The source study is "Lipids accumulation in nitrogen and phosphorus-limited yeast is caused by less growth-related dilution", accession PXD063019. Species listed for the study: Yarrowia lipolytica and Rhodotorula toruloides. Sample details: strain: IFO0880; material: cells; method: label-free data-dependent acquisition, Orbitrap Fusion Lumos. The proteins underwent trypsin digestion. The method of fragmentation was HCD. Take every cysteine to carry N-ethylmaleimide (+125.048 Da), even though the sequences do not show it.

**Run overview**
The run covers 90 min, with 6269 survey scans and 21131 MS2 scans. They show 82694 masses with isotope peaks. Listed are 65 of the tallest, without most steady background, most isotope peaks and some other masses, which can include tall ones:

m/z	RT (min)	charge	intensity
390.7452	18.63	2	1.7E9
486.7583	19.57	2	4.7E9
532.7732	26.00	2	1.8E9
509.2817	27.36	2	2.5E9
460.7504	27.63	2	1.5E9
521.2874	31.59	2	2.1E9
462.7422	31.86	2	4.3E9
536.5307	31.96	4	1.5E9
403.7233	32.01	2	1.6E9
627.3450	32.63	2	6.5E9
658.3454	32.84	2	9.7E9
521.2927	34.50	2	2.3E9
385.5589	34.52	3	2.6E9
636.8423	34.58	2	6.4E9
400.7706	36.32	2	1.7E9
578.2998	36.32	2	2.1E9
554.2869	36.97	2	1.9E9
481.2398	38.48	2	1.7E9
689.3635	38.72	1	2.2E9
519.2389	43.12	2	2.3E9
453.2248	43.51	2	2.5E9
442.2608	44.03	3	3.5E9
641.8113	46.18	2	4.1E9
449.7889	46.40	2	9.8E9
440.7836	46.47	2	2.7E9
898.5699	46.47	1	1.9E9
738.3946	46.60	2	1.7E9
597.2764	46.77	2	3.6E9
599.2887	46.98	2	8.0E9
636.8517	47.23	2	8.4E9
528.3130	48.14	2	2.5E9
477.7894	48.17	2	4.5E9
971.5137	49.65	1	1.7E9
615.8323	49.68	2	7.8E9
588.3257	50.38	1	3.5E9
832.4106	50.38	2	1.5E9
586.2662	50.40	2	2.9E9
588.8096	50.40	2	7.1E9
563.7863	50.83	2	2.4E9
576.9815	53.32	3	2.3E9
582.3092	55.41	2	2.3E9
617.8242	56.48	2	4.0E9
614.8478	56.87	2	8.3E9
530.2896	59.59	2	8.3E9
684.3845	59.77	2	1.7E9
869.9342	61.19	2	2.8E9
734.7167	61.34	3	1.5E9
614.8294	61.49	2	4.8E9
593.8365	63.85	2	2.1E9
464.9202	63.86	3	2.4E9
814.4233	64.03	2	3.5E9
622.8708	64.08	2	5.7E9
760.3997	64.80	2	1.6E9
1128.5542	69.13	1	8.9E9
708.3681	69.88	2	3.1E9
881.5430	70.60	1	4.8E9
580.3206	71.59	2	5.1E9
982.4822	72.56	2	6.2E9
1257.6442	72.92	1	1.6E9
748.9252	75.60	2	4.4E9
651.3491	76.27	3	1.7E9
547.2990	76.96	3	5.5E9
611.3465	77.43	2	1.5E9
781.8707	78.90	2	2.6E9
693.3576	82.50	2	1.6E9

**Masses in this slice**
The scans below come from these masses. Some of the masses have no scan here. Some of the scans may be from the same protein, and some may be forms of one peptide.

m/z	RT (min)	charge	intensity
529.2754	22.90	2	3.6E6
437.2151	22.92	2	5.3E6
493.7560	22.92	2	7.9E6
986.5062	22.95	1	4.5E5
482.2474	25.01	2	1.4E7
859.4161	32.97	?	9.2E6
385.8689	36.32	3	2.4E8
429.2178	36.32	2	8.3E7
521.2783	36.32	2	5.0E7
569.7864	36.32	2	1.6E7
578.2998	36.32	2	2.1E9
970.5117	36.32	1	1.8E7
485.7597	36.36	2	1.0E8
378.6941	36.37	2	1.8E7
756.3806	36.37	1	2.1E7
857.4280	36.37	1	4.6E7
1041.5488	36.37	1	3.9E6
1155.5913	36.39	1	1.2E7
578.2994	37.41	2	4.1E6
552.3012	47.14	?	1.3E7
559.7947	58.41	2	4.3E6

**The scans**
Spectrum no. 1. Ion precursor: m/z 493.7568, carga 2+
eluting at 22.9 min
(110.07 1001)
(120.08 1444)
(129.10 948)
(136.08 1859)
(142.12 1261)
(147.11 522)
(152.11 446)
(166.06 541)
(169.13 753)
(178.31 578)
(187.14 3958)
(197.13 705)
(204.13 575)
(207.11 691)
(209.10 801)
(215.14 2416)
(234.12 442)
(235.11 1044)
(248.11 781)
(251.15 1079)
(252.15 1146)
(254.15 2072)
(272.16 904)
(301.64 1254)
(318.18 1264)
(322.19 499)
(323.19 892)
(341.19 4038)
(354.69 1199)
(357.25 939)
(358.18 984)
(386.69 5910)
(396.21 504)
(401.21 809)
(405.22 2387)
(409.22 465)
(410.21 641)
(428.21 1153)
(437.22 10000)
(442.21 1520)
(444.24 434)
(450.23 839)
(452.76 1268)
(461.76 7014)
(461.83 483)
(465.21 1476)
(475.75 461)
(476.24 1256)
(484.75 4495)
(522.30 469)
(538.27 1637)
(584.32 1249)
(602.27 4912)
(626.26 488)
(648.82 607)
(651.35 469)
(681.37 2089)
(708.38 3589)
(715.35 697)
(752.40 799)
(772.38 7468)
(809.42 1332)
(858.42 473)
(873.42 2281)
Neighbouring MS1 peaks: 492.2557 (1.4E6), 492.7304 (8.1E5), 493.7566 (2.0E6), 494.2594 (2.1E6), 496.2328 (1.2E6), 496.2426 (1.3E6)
Fragment assignments: y_1 147.11; y_2 204.13; y_4 318.18; y_5 465.21; y_6 602.27; y_6++ 301.64; y_7 715.35; y_7++ 358.18; y_8 772.38; y_8++ 386.69; y_9 873.42; y_9++ 437.22; b_2 215.14; b_3 272.16; b_5 522.30; y_1-H2O 129.10; y_5-CH4SO 401.21; y_6-CH4SO 538.27; y_7-CH4SO 651.35; y_8-CH4SO 708.38; y_8-CH4SO++ 354.69; y_9-CH4SO 809.42; y_9-CH4SO++ 405.22; y_9-H2O++ 428.21; b_2-H2O 197.13; b_3-H2O 254.15; a_2 187.14; prec-CH4SO++ 461.76; prec-H2O++ 484.75; int LH 251.15; int TGLH 409.22; H immonium 110.07
Likeliest peptide: LTGLHM(+15.99)GGGK, probability 0.99

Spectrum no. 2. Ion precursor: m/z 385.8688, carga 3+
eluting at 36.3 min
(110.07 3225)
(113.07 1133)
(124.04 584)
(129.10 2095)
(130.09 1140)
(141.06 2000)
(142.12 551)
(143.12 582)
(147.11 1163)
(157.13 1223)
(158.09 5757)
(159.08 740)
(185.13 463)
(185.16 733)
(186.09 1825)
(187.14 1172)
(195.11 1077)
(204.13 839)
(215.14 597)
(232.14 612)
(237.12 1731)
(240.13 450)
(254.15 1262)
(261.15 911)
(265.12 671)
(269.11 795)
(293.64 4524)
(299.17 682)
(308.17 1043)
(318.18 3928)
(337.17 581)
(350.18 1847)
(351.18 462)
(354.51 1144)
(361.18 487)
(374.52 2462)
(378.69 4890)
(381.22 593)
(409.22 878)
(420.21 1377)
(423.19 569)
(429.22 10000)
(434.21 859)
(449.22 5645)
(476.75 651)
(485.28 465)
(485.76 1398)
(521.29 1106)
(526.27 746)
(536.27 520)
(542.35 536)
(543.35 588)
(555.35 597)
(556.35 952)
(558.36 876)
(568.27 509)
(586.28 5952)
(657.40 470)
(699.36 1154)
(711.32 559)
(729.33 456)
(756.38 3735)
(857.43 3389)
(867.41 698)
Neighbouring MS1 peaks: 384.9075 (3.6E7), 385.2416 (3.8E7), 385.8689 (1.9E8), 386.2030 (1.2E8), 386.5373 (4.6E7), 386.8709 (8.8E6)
Relative to scan 1, this peptide measures about 169.09 Da heavier. The peaks in common include that scan's y_1, y_2 and y_4.
Fragment assignments: y_1 147.11; y_2 204.13; y_3 261.15; y_4 318.18; y_5 449.22; y_6 586.28; y_6++ 293.64; y_7 699.36; y_7++ 350.18; y_8 756.38; y_8++ 378.69; y_9 857.43; y_9++ 429.22; y_10++ 485.76; b_2 186.09; b_3 299.17; y_1-H2O 129.10; y_1-NH3 130.09; y_9-H2O++ 420.21; y_10-H2O++ 476.75; a_2 158.09; int TG-H2O 141.06; int AL-CO 157.13; int TG 159.08; int AL 185.13; int LT-CO 187.14; int LT 215.14; int HM 269.11; int GLH 308.17; int TGLH 409.22; H immonium 110.07
Likeliest peptide: NALTGLHMGGGK, probability 0.99

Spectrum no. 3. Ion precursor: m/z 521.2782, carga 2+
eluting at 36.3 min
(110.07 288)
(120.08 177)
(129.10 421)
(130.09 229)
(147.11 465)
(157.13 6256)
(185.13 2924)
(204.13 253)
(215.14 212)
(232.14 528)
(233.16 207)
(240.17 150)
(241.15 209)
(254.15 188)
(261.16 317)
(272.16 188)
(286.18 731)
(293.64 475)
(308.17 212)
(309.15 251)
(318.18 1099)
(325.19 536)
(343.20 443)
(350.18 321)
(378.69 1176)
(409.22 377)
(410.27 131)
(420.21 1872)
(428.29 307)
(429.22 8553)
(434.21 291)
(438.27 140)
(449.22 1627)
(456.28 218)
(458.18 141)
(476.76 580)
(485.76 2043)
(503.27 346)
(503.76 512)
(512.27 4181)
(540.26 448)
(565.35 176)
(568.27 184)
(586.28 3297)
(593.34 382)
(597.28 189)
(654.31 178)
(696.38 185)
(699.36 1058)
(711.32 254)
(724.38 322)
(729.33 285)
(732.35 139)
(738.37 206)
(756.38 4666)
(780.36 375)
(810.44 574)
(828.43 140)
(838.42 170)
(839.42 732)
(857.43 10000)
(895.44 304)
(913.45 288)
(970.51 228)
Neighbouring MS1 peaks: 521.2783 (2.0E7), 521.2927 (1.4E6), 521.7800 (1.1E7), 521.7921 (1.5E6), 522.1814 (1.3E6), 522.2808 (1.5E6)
Compared with scan 2, this peptide measures about 114.04 Da lighter. The two peak together, so the shorter may have broken off the longer in the ion source. Shared peaks include scan 2's y_6++, y_7, y_7++, y_8, y_8++, y_9, y_9++ and y_10++. Moved by the same mass: that scan's b_3 to 185.13 (b_2 here).
Fragment assignments: y_1 147.11; y_2 204.13; y_3 261.16; y_4 318.18; y_5 449.22; y_6 586.28; y_6++ 293.64; y_7 699.36; y_7++ 350.18; y_8 756.38; y_8++ 378.69; y_9 857.43; y_9++ 429.22; y_10 970.51; y_10++ 485.76; b_2 185.13; b_3 286.18; b_4 343.20; b_5 456.28; b_6 593.34; b_7 724.38; b_9 838.42; b_10 895.44; y_1-H2O 129.10; y_1-NH3 130.09; y_9-H2O 839.42; y_9-H2O++ 420.21; y_10-H2O++ 476.76; b_4-H2O 325.19; b_5-H2O 438.27; a_2 157.13; a_5 428.29; a_6 565.35; prec-H2O++ 512.27; int LT 215.14; int LTG-H2O 254.15; int LTG 272.16; int GLH 308.17; int TGLH 409.22; H immonium 110.07
Likeliest peptide: ALTGLHMGGGK, probability 0.99

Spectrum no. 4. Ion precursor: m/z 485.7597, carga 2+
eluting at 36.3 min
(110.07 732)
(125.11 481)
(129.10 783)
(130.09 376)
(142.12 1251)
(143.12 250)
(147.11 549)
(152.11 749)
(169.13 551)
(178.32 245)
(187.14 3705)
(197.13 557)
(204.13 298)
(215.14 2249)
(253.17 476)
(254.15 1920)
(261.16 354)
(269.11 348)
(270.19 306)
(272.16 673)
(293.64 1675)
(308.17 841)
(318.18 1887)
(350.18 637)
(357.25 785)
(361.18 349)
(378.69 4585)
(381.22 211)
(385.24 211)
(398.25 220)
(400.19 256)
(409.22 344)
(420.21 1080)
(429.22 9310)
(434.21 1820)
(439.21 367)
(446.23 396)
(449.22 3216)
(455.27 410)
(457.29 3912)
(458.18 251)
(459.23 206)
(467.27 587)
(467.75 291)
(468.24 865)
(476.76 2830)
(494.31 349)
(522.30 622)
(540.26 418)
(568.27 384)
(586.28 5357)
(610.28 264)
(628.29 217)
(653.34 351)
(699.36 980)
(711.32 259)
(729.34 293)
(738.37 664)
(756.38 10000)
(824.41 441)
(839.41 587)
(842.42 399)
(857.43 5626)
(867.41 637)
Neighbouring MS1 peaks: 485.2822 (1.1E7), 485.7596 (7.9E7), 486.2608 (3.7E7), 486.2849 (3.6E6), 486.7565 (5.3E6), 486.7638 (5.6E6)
Against scan 1, the neutral mass is about 15.99 Da lighter. Recurring here: scan 1's b_2, b_3, b_5, y_1, y_2 and y_4. Shifted by that mass, divided by the ion's charge: that scan's y_5 to 449.22, y_6 to 586.28, y_6++ to 293.64, y_7 to 699.36, y_7++ to 350.18.
Fragment assignments: y_1 147.11; y_2 204.13; y_3 261.16; y_4 318.18; y_5 449.22; y_6 586.28; y_6++ 293.64; y_7 699.36; y_7++ 350.18; y_8 756.38; y_8++ 378.69; y_9 857.43; y_9++ 429.22; b_2 215.14; b_3 272.16; b_4 385.24; b_5 522.30; b_6 653.34; b_9 824.41; y_1-H2O 129.10; y_1-NH3 130.09; y_9-H2O 839.41; y_9-H2O++ 420.21; b_2-H2O 197.13; b_3-H2O 254.15; a_2 187.14; a_4 357.25; a_5 494.31; prec-H2O++ 476.76; int HM 269.11; int GLH 308.17; int TGLH 409.22; int GLHM 439.21; H immonium 110.07
Likeliest peptide: LTGLHMGGGK, probability 0.99

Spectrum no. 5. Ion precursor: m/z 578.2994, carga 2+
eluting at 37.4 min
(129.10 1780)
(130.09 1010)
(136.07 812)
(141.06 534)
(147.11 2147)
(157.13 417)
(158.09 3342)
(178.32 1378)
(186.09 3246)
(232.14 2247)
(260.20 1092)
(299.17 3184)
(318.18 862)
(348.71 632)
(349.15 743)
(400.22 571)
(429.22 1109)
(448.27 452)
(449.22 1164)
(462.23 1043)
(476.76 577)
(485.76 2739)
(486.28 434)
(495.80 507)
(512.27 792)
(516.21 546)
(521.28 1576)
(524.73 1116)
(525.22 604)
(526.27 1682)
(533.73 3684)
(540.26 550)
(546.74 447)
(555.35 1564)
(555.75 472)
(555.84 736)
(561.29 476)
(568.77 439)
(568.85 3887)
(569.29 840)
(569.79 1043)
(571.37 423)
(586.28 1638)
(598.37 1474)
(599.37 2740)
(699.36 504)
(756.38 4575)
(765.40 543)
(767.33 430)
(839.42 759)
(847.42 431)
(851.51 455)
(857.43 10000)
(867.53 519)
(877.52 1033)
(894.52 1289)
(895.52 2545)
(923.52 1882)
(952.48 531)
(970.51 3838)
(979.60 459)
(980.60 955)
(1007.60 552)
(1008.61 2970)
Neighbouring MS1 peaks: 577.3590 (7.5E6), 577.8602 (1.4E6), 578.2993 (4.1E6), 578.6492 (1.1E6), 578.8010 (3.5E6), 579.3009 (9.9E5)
The same neutral mass as scan 2, at another charge. Shared peaks include that scan's y_4, y_5, y_6, y_7, y_8, y_9, y_9++ and y_10++.
Fragment assignments: y_1 147.11; y_4 318.18; y_5 449.22; y_6 586.28; y_7 699.36; y_8 756.38; y_9 857.43; y_9++ 429.22; y_10 970.51; y_10++ 485.76; y_11++ 521.28; b_2 186.09; b_3 299.17; b_4 400.22; y_1-H2O 129.10; y_1-NH3 130.09; y_9-H2O 839.42; y_10-H2O++ 476.76; y_11-H2O++ 512.27; a_2 158.09; prec-H2O++ 569.29; prec-NH3++ 569.79
Likeliest peptide: NALTGLHMGGGK, probability 0.99

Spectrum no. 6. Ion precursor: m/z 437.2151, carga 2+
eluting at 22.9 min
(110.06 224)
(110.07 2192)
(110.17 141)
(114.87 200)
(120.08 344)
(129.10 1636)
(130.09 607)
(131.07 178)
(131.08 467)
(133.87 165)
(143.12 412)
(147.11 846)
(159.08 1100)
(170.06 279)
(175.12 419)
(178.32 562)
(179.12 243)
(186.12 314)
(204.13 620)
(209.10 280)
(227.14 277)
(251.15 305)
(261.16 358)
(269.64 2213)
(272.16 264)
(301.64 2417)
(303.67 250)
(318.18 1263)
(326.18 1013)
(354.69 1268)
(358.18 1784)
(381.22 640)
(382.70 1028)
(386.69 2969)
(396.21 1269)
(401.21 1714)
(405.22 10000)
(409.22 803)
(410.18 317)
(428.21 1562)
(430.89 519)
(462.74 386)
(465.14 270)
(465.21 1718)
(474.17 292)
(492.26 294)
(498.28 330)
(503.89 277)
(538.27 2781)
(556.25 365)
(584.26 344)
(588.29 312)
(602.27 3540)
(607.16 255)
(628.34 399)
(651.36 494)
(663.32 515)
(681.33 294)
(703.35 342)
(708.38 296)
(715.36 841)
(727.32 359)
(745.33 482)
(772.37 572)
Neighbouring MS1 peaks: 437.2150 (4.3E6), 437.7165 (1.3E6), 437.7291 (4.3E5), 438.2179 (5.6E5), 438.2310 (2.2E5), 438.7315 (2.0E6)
Compared with scan 1, the neutral mass is about 113.08 Da lighter. The two peak together, so the shorter may have broken off the longer in the ion source. Shared peaks include that scan's y_4, y_5, y_6, y_6++, y_7, y_7++, y_8 and y_8++. Shifted by that mass: that scan's b_3 to 159.08 (b_2 here), b_5 to 409.22 (b_4 here).
Fragment assignments: y_1 147.11; y_2 204.13; y_3 261.16; y_4 318.18; y_5 465.21; y_6 602.27; y_6++ 301.64; y_7 715.36; y_7++ 358.18; y_8 772.37; y_8++ 386.69; b_2 159.08; b_3 272.16; b_4 409.22; b_5 556.25; b_8 727.32; y_1-H2O 129.10; y_1-NH3 130.09; y_2-H2O 186.12; y_5-CH4SO 401.21; y_6-CH4SO 538.27; y_6-CH4SO++ 269.64; y_7-CH4SO 651.36; y_7-CH4SO++ 326.18; y_8-CH4SO++ 354.69; b_5-CH4SO 492.26; b_8-CH4SO 663.32; a_2 131.08; a_4 381.22; prec-CH4SO++ 405.22; prec-H2O++ 428.21; int LH 251.15; H immonium 110.07
Likeliest peptide: TGLHM(+15.99)GGGK, probability 0.99

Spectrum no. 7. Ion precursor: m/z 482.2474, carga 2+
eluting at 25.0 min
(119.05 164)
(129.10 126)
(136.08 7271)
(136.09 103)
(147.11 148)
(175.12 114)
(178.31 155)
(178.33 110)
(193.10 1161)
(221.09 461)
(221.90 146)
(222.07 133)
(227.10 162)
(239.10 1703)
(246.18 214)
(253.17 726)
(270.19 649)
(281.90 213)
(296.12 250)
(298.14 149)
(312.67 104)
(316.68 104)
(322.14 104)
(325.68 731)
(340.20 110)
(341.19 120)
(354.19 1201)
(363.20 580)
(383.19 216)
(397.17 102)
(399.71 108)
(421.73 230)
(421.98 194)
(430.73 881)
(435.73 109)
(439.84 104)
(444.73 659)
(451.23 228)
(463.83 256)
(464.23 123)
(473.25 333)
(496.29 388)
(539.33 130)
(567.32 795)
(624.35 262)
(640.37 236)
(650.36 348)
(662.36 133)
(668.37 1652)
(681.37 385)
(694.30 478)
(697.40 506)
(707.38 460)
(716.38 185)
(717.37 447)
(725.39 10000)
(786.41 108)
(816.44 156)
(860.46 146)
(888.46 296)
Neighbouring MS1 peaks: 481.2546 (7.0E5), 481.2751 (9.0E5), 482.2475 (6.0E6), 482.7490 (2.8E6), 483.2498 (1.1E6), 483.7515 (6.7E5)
Fragment assignments: y_2 239.10; y_3 296.12; y_4 397.17; y_7 694.30; b_2 270.19; b_4 496.29; b_5 567.32; b_6 668.37; b_7 725.39; b_7++ 363.20; b_8 888.46; b_8++ 444.73; y_2-H2O 221.09; b_2-NH3 253.17; b_6-H2O 650.36; b_6-H2O++ 325.68; b_7-H2O 707.38; b_7-H2O++ 354.19; b_8-H2O++ 435.73; a_5 539.33; a_6 640.37; a_7 697.40; a_8 860.46; int PE 227.10; int PEA 298.14; int TGY 322.14; Y immonium 136.08
Likeliest peptide: IRPEATGYG, probability 0.99

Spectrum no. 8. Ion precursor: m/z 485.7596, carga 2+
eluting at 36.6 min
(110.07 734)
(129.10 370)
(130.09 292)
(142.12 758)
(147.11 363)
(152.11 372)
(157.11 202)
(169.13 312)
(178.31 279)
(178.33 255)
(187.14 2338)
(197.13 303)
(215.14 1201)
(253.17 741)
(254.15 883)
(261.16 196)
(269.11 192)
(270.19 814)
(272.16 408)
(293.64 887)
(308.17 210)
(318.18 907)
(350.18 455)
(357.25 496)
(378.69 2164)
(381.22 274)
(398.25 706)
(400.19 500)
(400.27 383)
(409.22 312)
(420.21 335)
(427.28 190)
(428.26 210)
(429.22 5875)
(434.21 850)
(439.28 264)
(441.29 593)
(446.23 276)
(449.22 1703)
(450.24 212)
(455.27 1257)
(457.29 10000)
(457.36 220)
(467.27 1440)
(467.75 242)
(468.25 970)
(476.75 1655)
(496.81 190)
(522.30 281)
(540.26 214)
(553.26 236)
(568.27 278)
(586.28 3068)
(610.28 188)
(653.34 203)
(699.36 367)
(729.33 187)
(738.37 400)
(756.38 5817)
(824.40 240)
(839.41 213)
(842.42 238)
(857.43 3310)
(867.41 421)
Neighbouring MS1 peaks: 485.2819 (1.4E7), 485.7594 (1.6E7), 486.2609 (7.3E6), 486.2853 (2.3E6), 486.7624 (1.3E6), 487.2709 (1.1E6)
The same precursor as scan 4 and at about the same time. Shared peaks include that scan's y_6, y_6++, y_7, y_7++, y_8, y_8++, y_9 and y_9++.
Fragment assignments: y_1 147.11; y_3 261.16; y_4 318.18; y_5 449.22; y_6 586.28; y_6++ 293.64; y_7 699.36; y_7++ 350.18; y_8 756.38; y_8++ 378.69; y_9 857.43; y_9++ 429.22; b_2 215.14; b_3 272.16; b_5 522.30; b_6 653.34; y_1-H2O 129.10; y_1-NH3 130.09; y_9-H2O 839.41; y_9-H2O++ 420.21; b_2-H2O 197.13; b_3-H2O 254.15; a_2 187.14; prec-H2O++ 476.75; int HM 269.11; int GLH 308.17; int TGLH 409.22; H immonium 110.07
Likeliest peptide: LTGLHMGGGK, probability 0.99

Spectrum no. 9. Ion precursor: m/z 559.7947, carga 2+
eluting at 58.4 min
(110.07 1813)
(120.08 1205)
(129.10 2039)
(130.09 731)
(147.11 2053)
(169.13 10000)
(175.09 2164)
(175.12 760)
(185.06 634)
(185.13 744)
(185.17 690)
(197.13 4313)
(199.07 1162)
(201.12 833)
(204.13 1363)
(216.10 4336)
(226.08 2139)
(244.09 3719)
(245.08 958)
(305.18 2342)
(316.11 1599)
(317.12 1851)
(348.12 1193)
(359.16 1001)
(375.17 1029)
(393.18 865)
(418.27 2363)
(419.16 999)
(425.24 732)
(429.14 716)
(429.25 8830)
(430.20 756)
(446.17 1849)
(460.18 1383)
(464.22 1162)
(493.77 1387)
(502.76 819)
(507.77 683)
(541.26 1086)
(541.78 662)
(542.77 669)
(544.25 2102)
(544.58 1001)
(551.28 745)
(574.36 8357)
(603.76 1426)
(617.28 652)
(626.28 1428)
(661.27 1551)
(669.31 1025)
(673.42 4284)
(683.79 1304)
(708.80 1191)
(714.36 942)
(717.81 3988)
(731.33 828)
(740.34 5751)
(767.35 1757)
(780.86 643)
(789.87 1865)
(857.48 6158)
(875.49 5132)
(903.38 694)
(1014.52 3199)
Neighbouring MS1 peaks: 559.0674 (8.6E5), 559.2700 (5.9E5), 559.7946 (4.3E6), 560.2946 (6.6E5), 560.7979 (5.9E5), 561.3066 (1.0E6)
Fragment assignments: y_1 147.11; y_2 204.13; y_3 305.18; y_4 418.27; y_6 574.36; y_7 673.42; y_8 875.49; b_2 244.09; b_3 446.17; y_1-H2O 129.10; y_1-NH3 130.09; y_8-H2O 857.48; y_8-H2O++ 429.25; y_9-H2O++ 493.77; b_2-H2O 226.08; b_3-NH3 429.14; a_2 216.10; prec-NH3++ 551.28
Likeliest peptide: NEW(+15.99)VGVLTGK, probability 0.90

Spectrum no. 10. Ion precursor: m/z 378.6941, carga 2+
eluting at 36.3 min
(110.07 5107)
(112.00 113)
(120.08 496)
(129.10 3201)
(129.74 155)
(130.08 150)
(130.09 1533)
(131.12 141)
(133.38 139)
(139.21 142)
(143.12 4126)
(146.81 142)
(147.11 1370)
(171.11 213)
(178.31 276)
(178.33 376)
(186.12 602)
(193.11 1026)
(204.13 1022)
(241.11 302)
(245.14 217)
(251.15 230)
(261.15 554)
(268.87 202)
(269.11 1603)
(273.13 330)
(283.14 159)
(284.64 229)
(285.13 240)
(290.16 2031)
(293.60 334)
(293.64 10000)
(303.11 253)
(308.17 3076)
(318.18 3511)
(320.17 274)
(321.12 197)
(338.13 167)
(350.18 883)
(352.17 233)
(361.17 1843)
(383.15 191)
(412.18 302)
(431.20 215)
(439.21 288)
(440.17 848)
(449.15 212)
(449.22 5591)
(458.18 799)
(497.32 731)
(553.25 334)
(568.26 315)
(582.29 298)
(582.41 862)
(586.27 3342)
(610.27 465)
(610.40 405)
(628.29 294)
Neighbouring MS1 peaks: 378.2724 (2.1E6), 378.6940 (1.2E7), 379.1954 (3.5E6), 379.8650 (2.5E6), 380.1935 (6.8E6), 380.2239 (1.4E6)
Compared with scan 8, this peptide measures about 214.13 Da lighter. The two peak together, so the shorter may have broken off the longer in the ion source. Shared peaks include that scan's y_1, y_3, y_4, y_5, y_6, y_6++ and y_7++. Shifted by that mass: scan 8's b_5 to 308.17 (b_3 here), b_6 to 439.21 (b_4 here).
Fragment assignments: y_1 147.11; y_2 204.13; y_3 261.15; y_4 318.18; y_5 449.22; y_6 586.27; y_6++ 293.64; y_7++ 350.18; b_2 171.11; b_3 308.17; b_4 439.21; b_6 553.25; b_7 610.27; y_1-H2O 129.10; y_1-NH3 130.09; y_2-H2O 186.12; y_6-NH3++ 285.13; b_3-H2O 290.16; a_2 143.12; int HM-CO 241.11; int LH 251.15; int HM 269.11; int MGGG 303.11; int HMGG 383.15; H immonium 110.07
Likeliest peptide: GLHMGGGK, probability 0.99

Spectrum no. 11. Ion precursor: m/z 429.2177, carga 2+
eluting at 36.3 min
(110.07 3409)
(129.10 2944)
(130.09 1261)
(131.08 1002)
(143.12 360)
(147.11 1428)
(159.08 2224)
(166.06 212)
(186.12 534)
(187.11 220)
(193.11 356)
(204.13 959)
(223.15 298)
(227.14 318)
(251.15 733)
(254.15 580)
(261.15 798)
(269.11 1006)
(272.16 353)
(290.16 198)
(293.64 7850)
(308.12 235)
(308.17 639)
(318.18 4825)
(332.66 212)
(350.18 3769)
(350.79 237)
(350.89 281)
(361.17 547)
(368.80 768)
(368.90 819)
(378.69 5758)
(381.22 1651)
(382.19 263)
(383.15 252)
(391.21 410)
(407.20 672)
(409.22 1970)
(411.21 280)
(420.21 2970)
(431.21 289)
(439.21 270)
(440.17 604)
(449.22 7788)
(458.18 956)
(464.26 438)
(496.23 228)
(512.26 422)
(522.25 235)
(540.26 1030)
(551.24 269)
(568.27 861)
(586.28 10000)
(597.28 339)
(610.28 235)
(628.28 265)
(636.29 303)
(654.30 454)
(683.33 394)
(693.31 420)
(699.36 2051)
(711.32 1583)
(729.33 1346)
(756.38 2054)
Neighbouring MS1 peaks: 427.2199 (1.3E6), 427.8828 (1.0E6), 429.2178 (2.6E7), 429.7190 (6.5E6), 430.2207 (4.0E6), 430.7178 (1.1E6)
Compared with scan 6, this peptide measures about 15.99 Da lighter. The peaks in common include that scan's b_2, b_3, b_4, y_1, y_2, y_3 and y_4. Shifted by that mass, divided by the ion's charge: scan 6's b_5 to 540.26, b_8 to 711.32, y_5 to 449.22, y_6 to 586.28, y_6++ to 293.64.
Fragment assignments: y_1 147.11; y_2 204.13; y_3 261.15; y_4 318.18; y_5 449.22; y_6 586.28; y_6++ 293.64; y_7 699.36; y_7++ 350.18; y_8 756.38; y_8++ 378.69; b_2 159.08; b_3 272.16; b_4 409.22; b_5 540.26; b_6 597.28; b_7 654.30; b_8 711.32; y_1-H2O 129.10; y_1-NH3 130.09; y_2-H2O 186.12; y_2-NH3 187.11; b_3-H2O 254.15; b_4-H2O 391.21; b_5-H2O 522.25; b_7-H2O 636.29; b_8-H2O 693.31; a_2 131.08; a_4 381.22; a_5 512.26; a_8 683.33; prec-H2O++ 420.21; int LH-CO 223.15; int LH 251.15; int HM 269.11; int GLH 308.17; int LHM 382.19; int HMGG 383.15; int GLHM 439.21; H immonium 110.07
Likeliest peptide: TGLHMGGGK, probability 0.99

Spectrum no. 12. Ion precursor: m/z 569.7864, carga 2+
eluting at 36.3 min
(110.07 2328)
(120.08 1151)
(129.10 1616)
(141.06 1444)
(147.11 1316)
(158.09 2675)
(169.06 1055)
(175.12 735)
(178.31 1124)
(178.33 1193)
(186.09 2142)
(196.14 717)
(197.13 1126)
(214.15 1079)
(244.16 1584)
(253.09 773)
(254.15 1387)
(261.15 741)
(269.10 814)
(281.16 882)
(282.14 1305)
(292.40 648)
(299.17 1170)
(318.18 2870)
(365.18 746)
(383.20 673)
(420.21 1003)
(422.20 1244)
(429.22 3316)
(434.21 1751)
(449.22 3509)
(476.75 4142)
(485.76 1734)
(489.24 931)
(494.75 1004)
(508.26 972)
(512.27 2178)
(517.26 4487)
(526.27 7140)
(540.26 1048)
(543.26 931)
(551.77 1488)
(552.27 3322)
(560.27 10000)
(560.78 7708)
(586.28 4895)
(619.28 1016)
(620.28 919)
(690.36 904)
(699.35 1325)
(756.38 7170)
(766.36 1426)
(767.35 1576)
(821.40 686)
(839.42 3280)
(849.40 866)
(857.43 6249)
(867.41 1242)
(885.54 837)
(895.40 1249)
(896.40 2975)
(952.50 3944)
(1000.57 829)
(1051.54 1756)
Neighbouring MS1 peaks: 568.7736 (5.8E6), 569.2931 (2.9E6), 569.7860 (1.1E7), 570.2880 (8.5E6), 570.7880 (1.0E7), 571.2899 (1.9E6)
Compared with scan 5, this peptide measures about 17.03 Da lighter. Recurring here: that scan's y_4, y_5, y_6, y_7, y_8, y_9, y_9++ and y_10++. Shifted by that mass: scan 5's b_2 to 169.06, b_3 to 282.14.
Fragment assignments: y_1 147.11; y_3 261.15; y_4 318.18; y_5 449.22; y_6 586.28; y_7 699.35; y_8 756.38; y_9 857.43; y_9++ 429.22; y_10++ 485.76; b_2 169.06; b_3 282.14; b_7 690.36; b_8 821.40; y_1-H2O 129.10; y_9-H2O 839.42; y_9-H2O++ 420.21; y_10-H2O 952.50; y_10-H2O++ 476.75; y_11-H2O++ 512.27; b_4-H2O 365.18; b_5-H2O 422.20; a_2 141.06; a_3 254.15; prec-H2O++ 560.78; int HM 269.10; H immonium 110.07
Likeliest peptide: N(-17.03)ALTGLHMGGGK, probability 0.70; alternatively another sequence or form, probability 0.30

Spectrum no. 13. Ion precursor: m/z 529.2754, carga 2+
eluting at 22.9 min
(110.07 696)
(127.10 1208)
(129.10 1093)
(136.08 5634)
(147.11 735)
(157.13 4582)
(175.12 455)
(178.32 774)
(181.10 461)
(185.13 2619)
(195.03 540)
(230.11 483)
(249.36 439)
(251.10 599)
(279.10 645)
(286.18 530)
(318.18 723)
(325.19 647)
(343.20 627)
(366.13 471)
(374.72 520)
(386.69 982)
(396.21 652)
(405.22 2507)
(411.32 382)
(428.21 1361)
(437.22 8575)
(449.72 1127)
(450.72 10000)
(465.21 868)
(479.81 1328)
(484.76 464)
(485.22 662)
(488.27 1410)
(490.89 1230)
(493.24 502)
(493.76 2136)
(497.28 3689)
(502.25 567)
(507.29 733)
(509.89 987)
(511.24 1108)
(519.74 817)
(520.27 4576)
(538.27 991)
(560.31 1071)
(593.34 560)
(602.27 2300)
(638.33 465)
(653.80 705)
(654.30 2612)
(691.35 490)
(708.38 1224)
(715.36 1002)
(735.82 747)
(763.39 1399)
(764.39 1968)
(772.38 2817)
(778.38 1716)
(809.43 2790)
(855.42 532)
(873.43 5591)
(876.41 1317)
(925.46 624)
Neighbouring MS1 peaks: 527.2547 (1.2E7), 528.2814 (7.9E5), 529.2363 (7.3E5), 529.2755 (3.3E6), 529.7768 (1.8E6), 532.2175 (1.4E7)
Relative to scan 3, the neutral mass is about 15.99 Da heavier. Recurring here: scan 3's b_2, b_3, b_4, b_6, y_1 and y_4. Moved by the same mass, divided by the ion's charge: scan 3's y_5 to 465.21, y_6 to 602.27, y_7 to 715.36, y_8 to 772.38, y_8++ to 386.69.
Fragment assignments: y_1 147.11; y_4 318.18; y_5 465.21; y_6 602.27; y_7 715.36; y_8 772.38; y_8++ 386.69; y_9 873.43; y_9++ 437.22; y_10++ 493.76; b_2 185.13; b_3 286.18; b_4 343.20; b_6 593.34; y_1-H2O 129.10; y_6-CH4SO 538.27; y_8-CH4SO 708.38; y_9-CH4SO 809.43; y_9-H2O 855.42; y_9-CH4SO++ 405.22; y_9-H2O++ 428.21; y_10-H2O++ 484.76; b_4-H2O 325.19; a_2 157.13; prec-CH4SO++ 497.28; prec-H2O++ 520.27; H immonium 110.07
Likeliest peptide: ALTGLHM(+15.99)GGGK, probability 0.99

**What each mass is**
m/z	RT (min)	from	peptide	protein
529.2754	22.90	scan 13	ALTGLHM(+15.99)GGGK	Glutamate dehydrogenase (A0A2T0AFQ8)
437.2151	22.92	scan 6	TGLHM(+15.99)GGGK	Glutamate dehydrogenase (A0A2T0AFQ8)
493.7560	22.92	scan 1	LTGLHM(+15.99)GGGK	Glutamate dehydrogenase (A0A2T0AFQ8)
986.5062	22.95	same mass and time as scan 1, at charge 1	LTGLHM(+15.99)GGGK	Glutamate dehydrogenase (A0A2T0AFQ8)
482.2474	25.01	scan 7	IRPEATGYG	Glutamate dehydrogenase (A0A2T0AFQ8)
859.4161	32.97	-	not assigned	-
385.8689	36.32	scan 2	NALTGLHMGGGK	Glutamate dehydrogenase (A0A2T0AFQ8)
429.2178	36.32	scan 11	TGLHMGGGK	Glutamate dehydrogenase (A0A2T0AFQ8)
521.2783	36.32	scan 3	ALTGLHMGGGK	Glutamate dehydrogenase (A0A2T0AFQ8)
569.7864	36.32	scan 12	N(-17.03)ALTGLHMGGGK (uncertain)	Glutamate dehydrogenase (A0A2T0AFQ8), if the peptide is right
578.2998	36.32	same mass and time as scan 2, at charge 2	NALTGLHMGGGK	Glutamate dehydrogenase (A0A2T0AFQ8)
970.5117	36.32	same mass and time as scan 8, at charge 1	LTGLHMGGGK	Glutamate dehydrogenase (A0A2T0AFQ8)
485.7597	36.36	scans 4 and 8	LTGLHMGGGK	Glutamate dehydrogenase (A0A2T0AFQ8)
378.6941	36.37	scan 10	GLHMGGGK	Glutamate dehydrogenase (A0A2T0AFQ8)
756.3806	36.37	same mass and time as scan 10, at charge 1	GLHMGGGK	Glutamate dehydrogenase (A0A2T0AFQ8)
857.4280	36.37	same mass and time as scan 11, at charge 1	TGLHMGGGK	Glutamate dehydrogenase (A0A2T0AFQ8)
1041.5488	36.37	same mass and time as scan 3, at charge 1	ALTGLHMGGGK	Glutamate dehydrogenase (A0A2T0AFQ8)
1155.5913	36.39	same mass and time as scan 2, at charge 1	NALTGLHMGGGK	Glutamate dehydrogenase (A0A2T0AFQ8)
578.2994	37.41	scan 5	NALTGLHMGGGK	Glutamate dehydrogenase (A0A2T0AFQ8)
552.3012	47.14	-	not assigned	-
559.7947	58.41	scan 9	NEW(+15.99)VGVLTGK	Glutamate dehydrogenase (A0A2T0AFQ8)

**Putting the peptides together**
- Scans 1, 2, 3, 4, 5, 6, 7, 8, 9, 10, 11 and 13: 7 peptides of Glutamate dehydrogenase (AAT19DRAFT_12248, A0A2T0AFQ8). These scans cover residues 98-109, 169-178 and 187-195 of its 444 residues. Scan 12 may belong here too.